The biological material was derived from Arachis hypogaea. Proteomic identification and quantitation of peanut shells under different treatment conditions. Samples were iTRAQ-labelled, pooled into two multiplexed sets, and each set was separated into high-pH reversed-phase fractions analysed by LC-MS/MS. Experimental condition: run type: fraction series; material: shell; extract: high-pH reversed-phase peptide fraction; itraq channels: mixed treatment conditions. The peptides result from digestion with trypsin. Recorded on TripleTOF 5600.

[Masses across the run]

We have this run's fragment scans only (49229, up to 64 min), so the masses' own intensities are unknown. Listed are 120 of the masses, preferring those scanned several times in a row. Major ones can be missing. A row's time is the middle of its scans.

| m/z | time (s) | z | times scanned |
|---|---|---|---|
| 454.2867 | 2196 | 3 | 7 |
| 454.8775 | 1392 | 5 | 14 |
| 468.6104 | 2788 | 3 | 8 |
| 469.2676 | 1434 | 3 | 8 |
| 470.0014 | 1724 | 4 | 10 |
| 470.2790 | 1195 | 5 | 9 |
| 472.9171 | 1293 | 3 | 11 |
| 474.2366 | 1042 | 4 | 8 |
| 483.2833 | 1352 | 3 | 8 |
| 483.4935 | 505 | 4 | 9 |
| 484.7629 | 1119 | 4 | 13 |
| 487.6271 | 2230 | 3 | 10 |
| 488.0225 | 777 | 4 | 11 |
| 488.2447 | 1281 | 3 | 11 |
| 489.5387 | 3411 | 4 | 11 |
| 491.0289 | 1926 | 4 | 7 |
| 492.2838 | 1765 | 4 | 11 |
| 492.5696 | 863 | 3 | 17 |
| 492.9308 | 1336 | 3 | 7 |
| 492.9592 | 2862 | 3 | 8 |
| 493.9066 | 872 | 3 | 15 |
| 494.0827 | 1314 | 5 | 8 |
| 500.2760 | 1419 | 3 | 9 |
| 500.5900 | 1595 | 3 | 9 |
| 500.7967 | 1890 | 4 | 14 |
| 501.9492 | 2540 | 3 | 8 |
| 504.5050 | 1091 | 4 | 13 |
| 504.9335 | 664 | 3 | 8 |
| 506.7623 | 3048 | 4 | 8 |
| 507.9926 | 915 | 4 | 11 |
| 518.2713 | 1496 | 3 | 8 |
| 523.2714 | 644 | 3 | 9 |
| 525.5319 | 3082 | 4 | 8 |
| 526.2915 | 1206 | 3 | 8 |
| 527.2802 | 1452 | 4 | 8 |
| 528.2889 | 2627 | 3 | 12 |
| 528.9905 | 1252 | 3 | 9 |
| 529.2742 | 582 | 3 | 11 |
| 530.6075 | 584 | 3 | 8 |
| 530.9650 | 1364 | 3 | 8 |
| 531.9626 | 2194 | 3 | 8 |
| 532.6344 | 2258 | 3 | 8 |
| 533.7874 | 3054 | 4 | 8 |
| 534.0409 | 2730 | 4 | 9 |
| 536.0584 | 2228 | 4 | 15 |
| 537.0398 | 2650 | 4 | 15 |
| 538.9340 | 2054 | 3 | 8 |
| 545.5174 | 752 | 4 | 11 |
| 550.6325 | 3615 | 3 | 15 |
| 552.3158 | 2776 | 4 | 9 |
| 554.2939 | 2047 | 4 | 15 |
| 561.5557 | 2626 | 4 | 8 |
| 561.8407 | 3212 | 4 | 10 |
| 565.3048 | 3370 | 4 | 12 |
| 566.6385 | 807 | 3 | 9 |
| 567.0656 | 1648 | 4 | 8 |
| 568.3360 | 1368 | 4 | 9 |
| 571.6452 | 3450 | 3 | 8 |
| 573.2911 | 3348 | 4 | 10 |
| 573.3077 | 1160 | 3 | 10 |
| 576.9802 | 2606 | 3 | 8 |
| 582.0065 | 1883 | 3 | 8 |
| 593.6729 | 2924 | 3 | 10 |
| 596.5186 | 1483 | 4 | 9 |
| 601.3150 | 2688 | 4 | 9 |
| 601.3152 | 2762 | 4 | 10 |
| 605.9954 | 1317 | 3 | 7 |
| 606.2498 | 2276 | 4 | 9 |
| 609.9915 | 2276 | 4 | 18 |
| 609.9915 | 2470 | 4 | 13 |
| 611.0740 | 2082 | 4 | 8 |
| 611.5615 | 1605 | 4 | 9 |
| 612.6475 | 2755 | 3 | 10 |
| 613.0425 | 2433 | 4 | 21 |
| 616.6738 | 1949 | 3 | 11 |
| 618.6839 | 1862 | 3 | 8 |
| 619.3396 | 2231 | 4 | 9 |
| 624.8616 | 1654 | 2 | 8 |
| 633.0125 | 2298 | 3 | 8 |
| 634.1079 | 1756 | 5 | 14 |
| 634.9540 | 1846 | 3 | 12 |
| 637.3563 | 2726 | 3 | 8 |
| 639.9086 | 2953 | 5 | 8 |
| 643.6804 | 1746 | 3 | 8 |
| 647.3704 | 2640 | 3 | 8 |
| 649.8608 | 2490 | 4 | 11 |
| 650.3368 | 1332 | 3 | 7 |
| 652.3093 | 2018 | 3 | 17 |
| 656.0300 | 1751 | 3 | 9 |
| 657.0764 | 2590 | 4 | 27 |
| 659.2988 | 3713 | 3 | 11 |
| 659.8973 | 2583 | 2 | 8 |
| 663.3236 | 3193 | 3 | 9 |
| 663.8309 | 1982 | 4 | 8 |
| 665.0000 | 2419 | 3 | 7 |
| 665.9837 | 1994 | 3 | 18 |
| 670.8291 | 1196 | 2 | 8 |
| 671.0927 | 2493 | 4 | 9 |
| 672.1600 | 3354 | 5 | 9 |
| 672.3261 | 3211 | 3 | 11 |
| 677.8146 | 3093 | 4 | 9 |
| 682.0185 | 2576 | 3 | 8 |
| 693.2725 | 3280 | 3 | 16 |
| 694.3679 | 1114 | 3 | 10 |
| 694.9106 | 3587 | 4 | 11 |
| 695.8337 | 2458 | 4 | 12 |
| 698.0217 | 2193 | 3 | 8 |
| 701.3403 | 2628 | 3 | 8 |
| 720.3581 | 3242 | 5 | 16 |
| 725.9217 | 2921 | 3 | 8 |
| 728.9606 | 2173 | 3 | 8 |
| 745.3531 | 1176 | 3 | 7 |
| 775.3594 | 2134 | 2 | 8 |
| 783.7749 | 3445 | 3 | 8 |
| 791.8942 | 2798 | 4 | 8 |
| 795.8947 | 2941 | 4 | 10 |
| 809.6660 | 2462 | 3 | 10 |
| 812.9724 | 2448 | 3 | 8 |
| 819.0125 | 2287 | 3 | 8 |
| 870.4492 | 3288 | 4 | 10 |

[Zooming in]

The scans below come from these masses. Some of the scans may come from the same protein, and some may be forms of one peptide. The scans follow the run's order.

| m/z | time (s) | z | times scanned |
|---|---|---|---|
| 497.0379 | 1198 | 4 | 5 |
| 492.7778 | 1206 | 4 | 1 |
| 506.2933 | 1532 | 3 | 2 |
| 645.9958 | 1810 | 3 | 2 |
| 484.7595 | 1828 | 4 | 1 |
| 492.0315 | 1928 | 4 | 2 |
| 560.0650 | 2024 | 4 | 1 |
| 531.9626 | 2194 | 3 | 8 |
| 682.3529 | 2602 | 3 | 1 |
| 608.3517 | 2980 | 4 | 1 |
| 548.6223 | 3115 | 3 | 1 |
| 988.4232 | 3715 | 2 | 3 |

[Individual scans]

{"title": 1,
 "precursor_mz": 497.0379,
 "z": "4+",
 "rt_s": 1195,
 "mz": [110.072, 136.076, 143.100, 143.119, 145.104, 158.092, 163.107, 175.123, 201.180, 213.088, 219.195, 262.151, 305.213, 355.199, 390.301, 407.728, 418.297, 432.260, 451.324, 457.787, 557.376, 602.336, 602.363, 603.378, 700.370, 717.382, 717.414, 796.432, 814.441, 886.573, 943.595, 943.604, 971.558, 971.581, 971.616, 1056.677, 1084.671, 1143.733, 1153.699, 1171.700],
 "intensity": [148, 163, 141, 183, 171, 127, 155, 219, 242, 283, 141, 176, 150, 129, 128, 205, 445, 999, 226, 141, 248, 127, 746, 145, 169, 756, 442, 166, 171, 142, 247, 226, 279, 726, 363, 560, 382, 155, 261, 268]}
Fragment ions: 158.09 y1-NH3; 175.12 y1; 213.09 int. PN(deam); 262.15 y2; 305.21 tag ion; 355.20 int. GLSP; 390.30 a1; 407.73 y8 2+; 418.30 b1; 432.26 y4; 457.79 b6 2+; 557.38 b2-NH3; 602.36 y6; 700.37 y7-NH3; 717.38 y7; 796.43 y8-H2O; 814.44 y8; 943.60 a7; 971.58 b7; 1056.68 a8; 1084.67 b8; 1153.70 b9-H2O; 1171.70 b9
Assignment: (itraq8)-IRPVGSGLSPN(deam)GIGLSR 98%
From: FAD-binding PCMH-type domain-containing protein (Ahy_A02g007784, A0A445EDF0)

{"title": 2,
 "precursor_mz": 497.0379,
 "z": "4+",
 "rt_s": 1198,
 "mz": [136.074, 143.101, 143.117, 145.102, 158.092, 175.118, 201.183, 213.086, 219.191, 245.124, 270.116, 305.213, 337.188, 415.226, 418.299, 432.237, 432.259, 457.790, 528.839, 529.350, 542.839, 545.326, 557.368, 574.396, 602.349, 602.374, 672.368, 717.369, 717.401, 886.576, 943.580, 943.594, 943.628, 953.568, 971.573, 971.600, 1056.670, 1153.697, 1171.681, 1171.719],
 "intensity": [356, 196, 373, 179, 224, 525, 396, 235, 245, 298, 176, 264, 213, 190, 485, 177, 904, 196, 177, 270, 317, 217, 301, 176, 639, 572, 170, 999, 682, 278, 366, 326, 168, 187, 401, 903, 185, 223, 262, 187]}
Same precursor as scan 1 and at about the same time. Recurring here: scan 1's b1, b6 2+, b7, b9, y1, y4 and y6.
Fragment ions: 158.09 y1-NH3; 175.12 y1; 213.09 int. PN(deam); 245.12 y2-NH3; 305.21 tag ion; 415.23 y4-NH3; 418.30 b1; 432.26 y4; 457.79 b6 2+; 542.84 b8 2+; 545.33 y5; 557.37 b2-NH3; 574.40 b2; 602.37 y6; 717.40 y7; 943.59 a7; 953.57 b7-H2O; 971.60 b7; 1153.70 b9-H2O; 1171.72 b9
Assignment: (itraq8)-IRPVGSGLSPN(deam)GIGLSR 75% / (itraq8)-IRPVGSGLSPNGIGLSR via the M+1 peak 15%
From: FAD-binding PCMH-type domain-containing protein (Ahy_A02g007784, A0A445EDF0)

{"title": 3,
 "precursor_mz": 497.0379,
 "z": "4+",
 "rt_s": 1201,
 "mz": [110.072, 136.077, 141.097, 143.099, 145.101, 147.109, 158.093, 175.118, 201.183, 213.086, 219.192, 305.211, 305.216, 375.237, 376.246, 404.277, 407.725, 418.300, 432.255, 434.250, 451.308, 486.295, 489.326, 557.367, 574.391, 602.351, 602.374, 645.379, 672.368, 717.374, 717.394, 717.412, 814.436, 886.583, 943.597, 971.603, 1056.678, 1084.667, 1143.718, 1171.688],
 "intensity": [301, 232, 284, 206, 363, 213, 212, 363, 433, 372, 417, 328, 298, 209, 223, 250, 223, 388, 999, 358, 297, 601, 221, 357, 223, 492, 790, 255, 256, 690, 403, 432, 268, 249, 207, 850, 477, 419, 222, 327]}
Same precursor as scan 1 and at about the same time. Recurring here: scan 1's b8, b9, y1, y4, y6, y7, y8 and y8 2+.
Fragment ions: 158.09 y1-NH3; 175.12 y1; 213.09 int. PN(deam); 305.21 tag ion; 375.24 y3; 407.73 y8 2+; 418.30 b1; 432.26 y4; 486.30 b7 2+; 557.37 b2-NH3; 574.39 b2; 602.35 y6; 717.39 y7; 814.44 y8; 943.60 a7; 971.60 b7; 1056.68 a8; 1084.67 b8; 1143.72 a9; 1171.69 b9
Assignment: (itraq8)-IRPVGSGLSPN(deam)GIGLSR 90%
From: FAD-binding PCMH-type domain-containing protein (Ahy_A02g007784, A0A445EDF0)

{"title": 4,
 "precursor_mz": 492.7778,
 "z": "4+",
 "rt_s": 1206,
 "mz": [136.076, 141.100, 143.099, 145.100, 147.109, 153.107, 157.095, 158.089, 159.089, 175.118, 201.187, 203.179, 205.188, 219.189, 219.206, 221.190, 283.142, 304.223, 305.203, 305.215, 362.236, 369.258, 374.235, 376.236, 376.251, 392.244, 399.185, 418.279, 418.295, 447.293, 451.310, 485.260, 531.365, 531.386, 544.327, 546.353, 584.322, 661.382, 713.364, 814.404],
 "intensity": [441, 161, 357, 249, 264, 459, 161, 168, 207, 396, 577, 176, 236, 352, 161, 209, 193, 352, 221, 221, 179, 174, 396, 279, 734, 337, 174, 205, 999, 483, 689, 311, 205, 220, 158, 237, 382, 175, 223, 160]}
Fragment ions: 158.09 y1-NH3; 159.09 Imm-W; 175.12 y1; 304.22 y2 2+; 305.22 tag ion; 392.24 b1
Assignment: (itraq8)-SPLSDEEIWK(itraq8)R 55% / other 45%
From: Protein CROWDED NUCLEI (Ahy_B01g053193, A0A445ARD3), if the peptide is right

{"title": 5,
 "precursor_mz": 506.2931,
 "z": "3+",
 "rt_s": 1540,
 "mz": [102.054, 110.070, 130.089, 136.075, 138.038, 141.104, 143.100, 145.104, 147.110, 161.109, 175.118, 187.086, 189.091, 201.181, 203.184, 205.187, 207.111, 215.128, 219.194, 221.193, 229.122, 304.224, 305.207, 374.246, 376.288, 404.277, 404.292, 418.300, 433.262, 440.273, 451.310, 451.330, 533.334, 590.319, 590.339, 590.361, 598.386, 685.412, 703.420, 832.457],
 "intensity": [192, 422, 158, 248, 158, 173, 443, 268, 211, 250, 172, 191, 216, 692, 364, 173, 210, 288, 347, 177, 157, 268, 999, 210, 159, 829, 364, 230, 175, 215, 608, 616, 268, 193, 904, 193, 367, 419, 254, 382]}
Fragment ions: 102.05 Imm-E; 305.21 tag ion; 376.29 a1; 404.28 b1; 451.31 y1; 533.33 b2; 590.34 b3; 598.39 y2; 685.41 y3; 703.42 b4; 832.46 b5
Assignment: (itraq8)-VEGLESFK(itraq8) 99%
From: Flavin-containing monooxygenase (Ahy_B06g080483, A0A444YI16)

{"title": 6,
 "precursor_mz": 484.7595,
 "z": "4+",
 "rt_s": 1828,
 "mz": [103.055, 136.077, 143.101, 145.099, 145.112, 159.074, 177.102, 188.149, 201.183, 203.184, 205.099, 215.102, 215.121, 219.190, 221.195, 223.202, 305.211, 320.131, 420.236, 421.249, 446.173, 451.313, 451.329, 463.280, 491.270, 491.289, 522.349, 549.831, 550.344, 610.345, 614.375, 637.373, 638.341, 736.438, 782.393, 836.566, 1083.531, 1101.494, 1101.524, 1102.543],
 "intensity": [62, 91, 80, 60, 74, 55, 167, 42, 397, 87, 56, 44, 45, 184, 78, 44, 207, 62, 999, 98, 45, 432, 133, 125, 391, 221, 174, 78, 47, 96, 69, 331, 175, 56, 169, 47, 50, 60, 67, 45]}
Fragment ions: 177.10 int. GF-CO; 205.10 int. GF; 215.10 int. DV; 305.21 tag ion; 420.24 b1; 451.31 y1; 463.28 a2; 491.27 b2; 522.35 y2; 610.35 a3; 637.37 y3; 638.34 b3; 736.44 y4; 782.39 b5; 1101.52 b8; 1102.54 b8 13C
Assignment: (itraq8)-DAFSGFGDVVDAK(itraq8) 99%
From: a variant or close relative of RRM domain-containing protein (Ahy_A04g021461, A0A445DKG9)

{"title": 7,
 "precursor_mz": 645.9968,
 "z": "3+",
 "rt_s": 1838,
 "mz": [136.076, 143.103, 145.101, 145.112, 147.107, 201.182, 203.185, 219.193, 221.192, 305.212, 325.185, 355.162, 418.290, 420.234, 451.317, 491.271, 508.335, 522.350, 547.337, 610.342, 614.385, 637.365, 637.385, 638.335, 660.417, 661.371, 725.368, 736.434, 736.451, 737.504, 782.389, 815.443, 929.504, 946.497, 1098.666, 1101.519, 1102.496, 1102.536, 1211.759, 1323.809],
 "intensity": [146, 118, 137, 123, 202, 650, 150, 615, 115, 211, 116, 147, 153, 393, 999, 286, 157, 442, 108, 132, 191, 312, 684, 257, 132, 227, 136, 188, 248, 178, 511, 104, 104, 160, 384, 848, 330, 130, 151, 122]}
Same neutral mass as scan 6, in a different charge state and at about the same time. Recurring here: that scan's b2, b3, b5, b8, y1, y2, y3 and y4.
Fragment ions: 305.21 tag ion; 420.23 b1; 451.32 y1; 491.27 b2; 522.35 y2; 610.34 a3; 637.39 y3; 638.34 b3; 725.37 b4; 736.45 y4; 782.39 b5; 1101.52 b8; 1102.54 b8 13C
Assignment: (itraq8)-DAFSGFGDVVDAK(itraq8) 99%
From: a variant or close relative of RRM domain-containing protein (Ahy_A04g021461, A0A445DKG9)

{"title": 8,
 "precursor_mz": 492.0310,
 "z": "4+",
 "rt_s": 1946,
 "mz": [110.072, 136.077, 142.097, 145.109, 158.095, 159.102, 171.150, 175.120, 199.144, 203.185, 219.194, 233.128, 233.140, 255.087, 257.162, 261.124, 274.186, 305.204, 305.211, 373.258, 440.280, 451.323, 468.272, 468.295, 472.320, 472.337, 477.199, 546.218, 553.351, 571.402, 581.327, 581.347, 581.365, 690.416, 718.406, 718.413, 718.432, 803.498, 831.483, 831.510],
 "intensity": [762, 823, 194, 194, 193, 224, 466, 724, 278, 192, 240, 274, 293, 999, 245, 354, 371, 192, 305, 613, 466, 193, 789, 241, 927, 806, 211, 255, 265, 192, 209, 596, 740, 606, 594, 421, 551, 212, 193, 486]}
Fragment ions: 110.07 Imm-H; 136.08 Imm-Y; 158.10 y1-NH3; 171.15 int. VV-CO; 175.12 y1; 199.14 int. VV; 233.13 int. PY-CO; 257.16 y2-NH3; 261.12 int. PY; 274.19 y2; 305.21 tag ion; 373.26 y3; 440.28 a1; 468.27 b1; 472.32 y4; 477.20 int. PYTD; 553.35 a2; 571.40 y5; 581.37 b2; 690.42 a3; 718.41 b3; 831.51 b4
Assignment: (itraq8)-YLHIPYTDSVVVVR 99%
From: FAD-binding PCMH-type domain-containing protein (Ahy_A02g007784, A0A445EDF0)

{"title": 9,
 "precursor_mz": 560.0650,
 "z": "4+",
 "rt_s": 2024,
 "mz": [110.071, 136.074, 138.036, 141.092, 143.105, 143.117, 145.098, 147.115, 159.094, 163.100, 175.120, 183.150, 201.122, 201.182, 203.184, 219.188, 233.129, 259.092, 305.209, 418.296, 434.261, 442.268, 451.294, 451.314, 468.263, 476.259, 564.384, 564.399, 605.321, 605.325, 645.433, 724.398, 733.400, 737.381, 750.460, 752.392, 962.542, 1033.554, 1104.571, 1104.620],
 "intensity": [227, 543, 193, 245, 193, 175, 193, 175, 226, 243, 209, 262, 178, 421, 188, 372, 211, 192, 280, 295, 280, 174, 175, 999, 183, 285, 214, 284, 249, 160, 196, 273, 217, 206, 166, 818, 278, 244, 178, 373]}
Fragment ions: 110.07 Imm-H; 136.07 Imm-Y; 305.21 tag ion; 442.27 b1; 451.31 y1; 468.26 y6 2+; 564.40 y2; 605.33 b2; 724.40 a3; 750.46 y4; 752.39 b3; 962.54 b5; 1033.55 b6; 1104.62 b7
Assignment: (itraq8)-HYFPLAAVVGQDAIK(itraq8) 99%
From: Mg-protoporphyrin IX chelatase (Ahy_B05g078844, A0A444Z872)

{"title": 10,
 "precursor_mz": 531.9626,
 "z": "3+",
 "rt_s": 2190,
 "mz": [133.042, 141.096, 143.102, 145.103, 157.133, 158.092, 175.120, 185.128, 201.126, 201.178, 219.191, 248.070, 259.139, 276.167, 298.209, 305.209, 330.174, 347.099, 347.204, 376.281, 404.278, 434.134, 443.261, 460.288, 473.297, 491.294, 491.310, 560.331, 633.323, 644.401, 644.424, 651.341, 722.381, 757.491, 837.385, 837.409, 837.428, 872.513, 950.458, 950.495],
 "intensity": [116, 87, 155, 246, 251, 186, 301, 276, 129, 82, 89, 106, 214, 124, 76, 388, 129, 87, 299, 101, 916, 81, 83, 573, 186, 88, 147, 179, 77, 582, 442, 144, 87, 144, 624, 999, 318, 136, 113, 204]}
Fragment ions: 133.04 Imm-C(cam); 157.13 int. LA-CO; 158.09 y1-NH3; 175.12 y1; 185.13 int. LA; 248.07 int. SC(cam); 259.14 y2-NH3; 276.17 y2; 298.21 int. ILA; 305.21 tag ion; 330.17 y3-NH3; 347.10 int. C(cam)AD; 347.20 y3; 376.28 a1; 404.28 b1; 434.13 int. SC(cam)AD; 443.26 y4-NH3; 460.29 y4; 473.30 b2-H2O; 491.31 b2; 633.32 b3-H2O; 644.40 y6; 651.34 b3; 722.38 b4; 757.49 y7; 837.41 b5; 872.51 y8; 950.50 b6
Assignment: (itraq8)-VSC(cam)ADILALATR 99%
From: Peroxidase (Ahy_A01g001543, A0A445ENL7)

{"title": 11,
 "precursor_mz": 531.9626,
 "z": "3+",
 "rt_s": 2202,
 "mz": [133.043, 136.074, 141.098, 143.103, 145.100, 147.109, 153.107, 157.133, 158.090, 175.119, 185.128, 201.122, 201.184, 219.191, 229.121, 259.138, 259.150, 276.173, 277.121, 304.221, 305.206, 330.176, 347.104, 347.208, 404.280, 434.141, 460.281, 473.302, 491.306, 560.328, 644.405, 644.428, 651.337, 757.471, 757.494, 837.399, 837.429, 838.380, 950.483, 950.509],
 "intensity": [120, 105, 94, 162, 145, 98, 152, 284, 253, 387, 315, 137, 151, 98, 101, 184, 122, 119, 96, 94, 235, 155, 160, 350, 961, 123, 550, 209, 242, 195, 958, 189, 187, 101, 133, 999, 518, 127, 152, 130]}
The same precursor as scan 10 and at about the same time. Shared peaks include scan 10's b5, b6, y1, y2, y3, y4, y6 and y7.
Fragment ions: 133.04 Imm-C(cam); 157.13 int. LA-CO; 158.09 y1-NH3; 175.12 y1; 185.13 int. LA; 201.12 int. DI-CO; 229.12 int. DI; 259.14 y2-NH3; 276.17 y2; 305.21 tag ion; 330.18 y3-NH3; 347.10 int. C(cam)AD; 347.21 y3; 404.28 b1; 460.28 y4; 473.30 b2-H2O; 491.31 b2; 644.41 y6; 651.34 b3; 757.49 y7; 837.40 b5; 950.48 b6
Assignment: (itraq8)-VSC(cam)ADILALATR 99%
From: Peroxidase (Ahy_A01g001543, A0A445ENL7)

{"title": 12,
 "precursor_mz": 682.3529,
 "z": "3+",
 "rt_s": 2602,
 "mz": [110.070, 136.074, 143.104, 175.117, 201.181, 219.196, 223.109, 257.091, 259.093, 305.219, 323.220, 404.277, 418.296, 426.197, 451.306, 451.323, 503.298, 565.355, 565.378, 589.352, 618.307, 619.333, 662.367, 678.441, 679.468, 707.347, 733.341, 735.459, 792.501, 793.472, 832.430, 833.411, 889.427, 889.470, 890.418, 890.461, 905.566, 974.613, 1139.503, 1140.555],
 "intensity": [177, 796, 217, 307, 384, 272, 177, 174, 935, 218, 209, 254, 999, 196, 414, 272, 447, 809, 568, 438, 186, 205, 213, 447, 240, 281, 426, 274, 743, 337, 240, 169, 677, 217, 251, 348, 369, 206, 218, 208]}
Fragment ions: 136.07 Imm-Y; 175.12 y1; 418.30 b1; 503.30 y4; 565.36 b2; 618.31 y5; 678.44 b3; 733.34 y6; 735.46 b4; 792.50 b5; 832.43 y7; 889.43 y8; 890.42 y8 13C; 905.57 b6; 974.61 b7-H2O; 1139.50 y10
Assignment: (itraq8)-LFIGGLSYGVDDQSLR via the M+1 peak 90%
From: RRM domain-containing protein (Ahy_A04g021461, A0A445DKG9)

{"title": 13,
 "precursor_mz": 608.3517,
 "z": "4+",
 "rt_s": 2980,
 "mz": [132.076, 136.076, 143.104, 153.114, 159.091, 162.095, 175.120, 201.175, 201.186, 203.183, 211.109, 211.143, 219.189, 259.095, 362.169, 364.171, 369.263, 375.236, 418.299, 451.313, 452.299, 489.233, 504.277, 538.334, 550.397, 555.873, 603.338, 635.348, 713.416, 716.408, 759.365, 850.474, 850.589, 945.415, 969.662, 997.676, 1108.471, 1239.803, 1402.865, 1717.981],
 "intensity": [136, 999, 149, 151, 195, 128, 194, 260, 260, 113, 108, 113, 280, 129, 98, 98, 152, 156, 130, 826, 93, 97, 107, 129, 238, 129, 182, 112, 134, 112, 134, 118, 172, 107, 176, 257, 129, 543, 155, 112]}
Fragment ions: 136.08 Imm-Y; 369.26 b1 2+; 451.31 y1; 550.40 y2; 555.87 b4 2+; 850.47 b9-H2O 2+; 850.59 b2; 969.66 a3; 997.68 b3; 1239.80 b5; 1402.87 b6; 1717.98 b9
Assignment: (itraq8)-K(itraq8)LFIEYLDSYVK(itraq8) 99%
From: Flavin-containing monooxygenase (Ahy_B06g080483, A0A444YI16)

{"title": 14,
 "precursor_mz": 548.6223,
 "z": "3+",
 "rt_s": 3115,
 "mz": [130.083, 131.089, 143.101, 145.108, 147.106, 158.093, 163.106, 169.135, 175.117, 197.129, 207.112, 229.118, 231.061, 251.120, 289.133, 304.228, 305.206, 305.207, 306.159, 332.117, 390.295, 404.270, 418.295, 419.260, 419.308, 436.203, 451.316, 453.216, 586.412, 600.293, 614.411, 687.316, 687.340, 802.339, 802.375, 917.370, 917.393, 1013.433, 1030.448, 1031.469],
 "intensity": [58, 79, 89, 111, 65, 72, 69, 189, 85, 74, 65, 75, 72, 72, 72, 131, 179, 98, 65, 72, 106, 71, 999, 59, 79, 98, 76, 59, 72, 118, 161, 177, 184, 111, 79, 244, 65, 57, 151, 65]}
Fragment ions: 158.09 y1-NH3; 169.14 int. PV-CO; 175.12 y1; 197.13 int. PV; 229.12 int. LD; 231.06 int. DD; 289.13 y2-NH3; 305.21 tag ion; 306.16 y2; 390.30 a1; 418.30 b1; 436.20 y3-NH3; 453.22 y3; 586.41 a3; 600.29 y4; 614.41 b3; 687.34 y5; 802.34 y6; 917.39 y7; 1013.43 y8-NH3; 1030.45 y8; 1031.47 y8 13C
Assignment: (itraq8)-LPVLDDSFFMR 99%
From: Trafficking protein particle complex II-specific subunit (Ahy_B06g085635, A0A444YV62)

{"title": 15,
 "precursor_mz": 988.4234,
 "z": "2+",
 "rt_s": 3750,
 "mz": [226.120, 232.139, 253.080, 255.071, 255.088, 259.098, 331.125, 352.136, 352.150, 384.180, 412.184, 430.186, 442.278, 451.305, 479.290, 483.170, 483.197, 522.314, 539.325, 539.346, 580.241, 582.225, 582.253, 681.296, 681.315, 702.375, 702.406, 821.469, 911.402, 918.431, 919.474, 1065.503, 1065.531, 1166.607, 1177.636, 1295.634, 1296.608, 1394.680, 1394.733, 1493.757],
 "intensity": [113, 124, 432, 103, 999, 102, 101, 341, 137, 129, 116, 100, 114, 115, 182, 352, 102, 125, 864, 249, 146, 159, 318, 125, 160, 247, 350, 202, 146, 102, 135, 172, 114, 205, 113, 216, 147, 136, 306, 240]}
Fragment ions: no assignments
Assignment: no confident match

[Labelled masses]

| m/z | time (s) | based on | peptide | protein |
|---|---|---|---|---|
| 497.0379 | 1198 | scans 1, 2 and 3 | (itraq8)-IRPVGSGLSPN(deam)GIGLSR | FAD-binding PCMH-type domain-containing protein (A0A445EDF0) |
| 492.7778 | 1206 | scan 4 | (itraq8)-SPLSDEEIWK(itraq8)R (uncertain) | Protein CROWDED NUCLEI (A0A445ARD3), if the peptide is right |
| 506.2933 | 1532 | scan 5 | (itraq8)-VEGLESFK(itraq8) | Flavin-containing monooxygenase (A0A444YI16) |
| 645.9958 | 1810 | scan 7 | (itraq8)-DAFSGFGDVVDAK(itraq8) | a variant or close relative of RRM domain-containing protein (A0A445DKG9) |
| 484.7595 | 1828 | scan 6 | (itraq8)-DAFSGFGDVVDAK(itraq8) | a variant or close relative of RRM domain-containing protein (A0A445DKG9) |
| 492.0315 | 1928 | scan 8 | (itraq8)-YLHIPYTDSVVVVR | FAD-binding PCMH-type domain-containing protein (A0A445EDF0) |
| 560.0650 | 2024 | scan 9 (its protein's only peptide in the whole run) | (itraq8)-HYFPLAAVVGQDAIK(itraq8) | Mg-protoporphyrin IX chelatase (A0A444Z872) (rests on one peptide) |
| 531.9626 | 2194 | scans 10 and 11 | (itraq8)-VSC(cam)ADILALATR | Peroxidase (A0A445ENL7) |
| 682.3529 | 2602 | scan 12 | (itraq8)-LFIGGLSYGVDDQSLR via the M+1 peak | RRM domain-containing protein (A0A445DKG9) |
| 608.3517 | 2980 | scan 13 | (itraq8)-K(itraq8)LFIEYLDSYVK(itraq8) | Flavin-containing monooxygenase (A0A444YI16) |
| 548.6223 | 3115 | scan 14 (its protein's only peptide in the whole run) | (itraq8)-LPVLDDSFFMR | Trafficking protein particle complex II-specific subunit (A0A444YV62) (rests on one peptide) |
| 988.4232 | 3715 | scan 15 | no label | - |

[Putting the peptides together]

- Scans 1, 2, 3 and 8: 2 peptides of FAD-binding PCMH-type domain-containing protein (Ahy_A02g007784, A0A445EDF0). These scans cover residues 141-157 and 312-325 of its 862 residues.
- Scans 5 and 13: 2 peptides of Flavin-containing monooxygenase (Ahy_B06g080483, A0A444YI16). These scans cover residues 78-89 and 148-155 of its 395 residues.
- Scans 6, 7 and 12: 2 peptides of RRM domain-containing protein (Ahy_A04g021461, A0A445DKG9) or of its close relatives.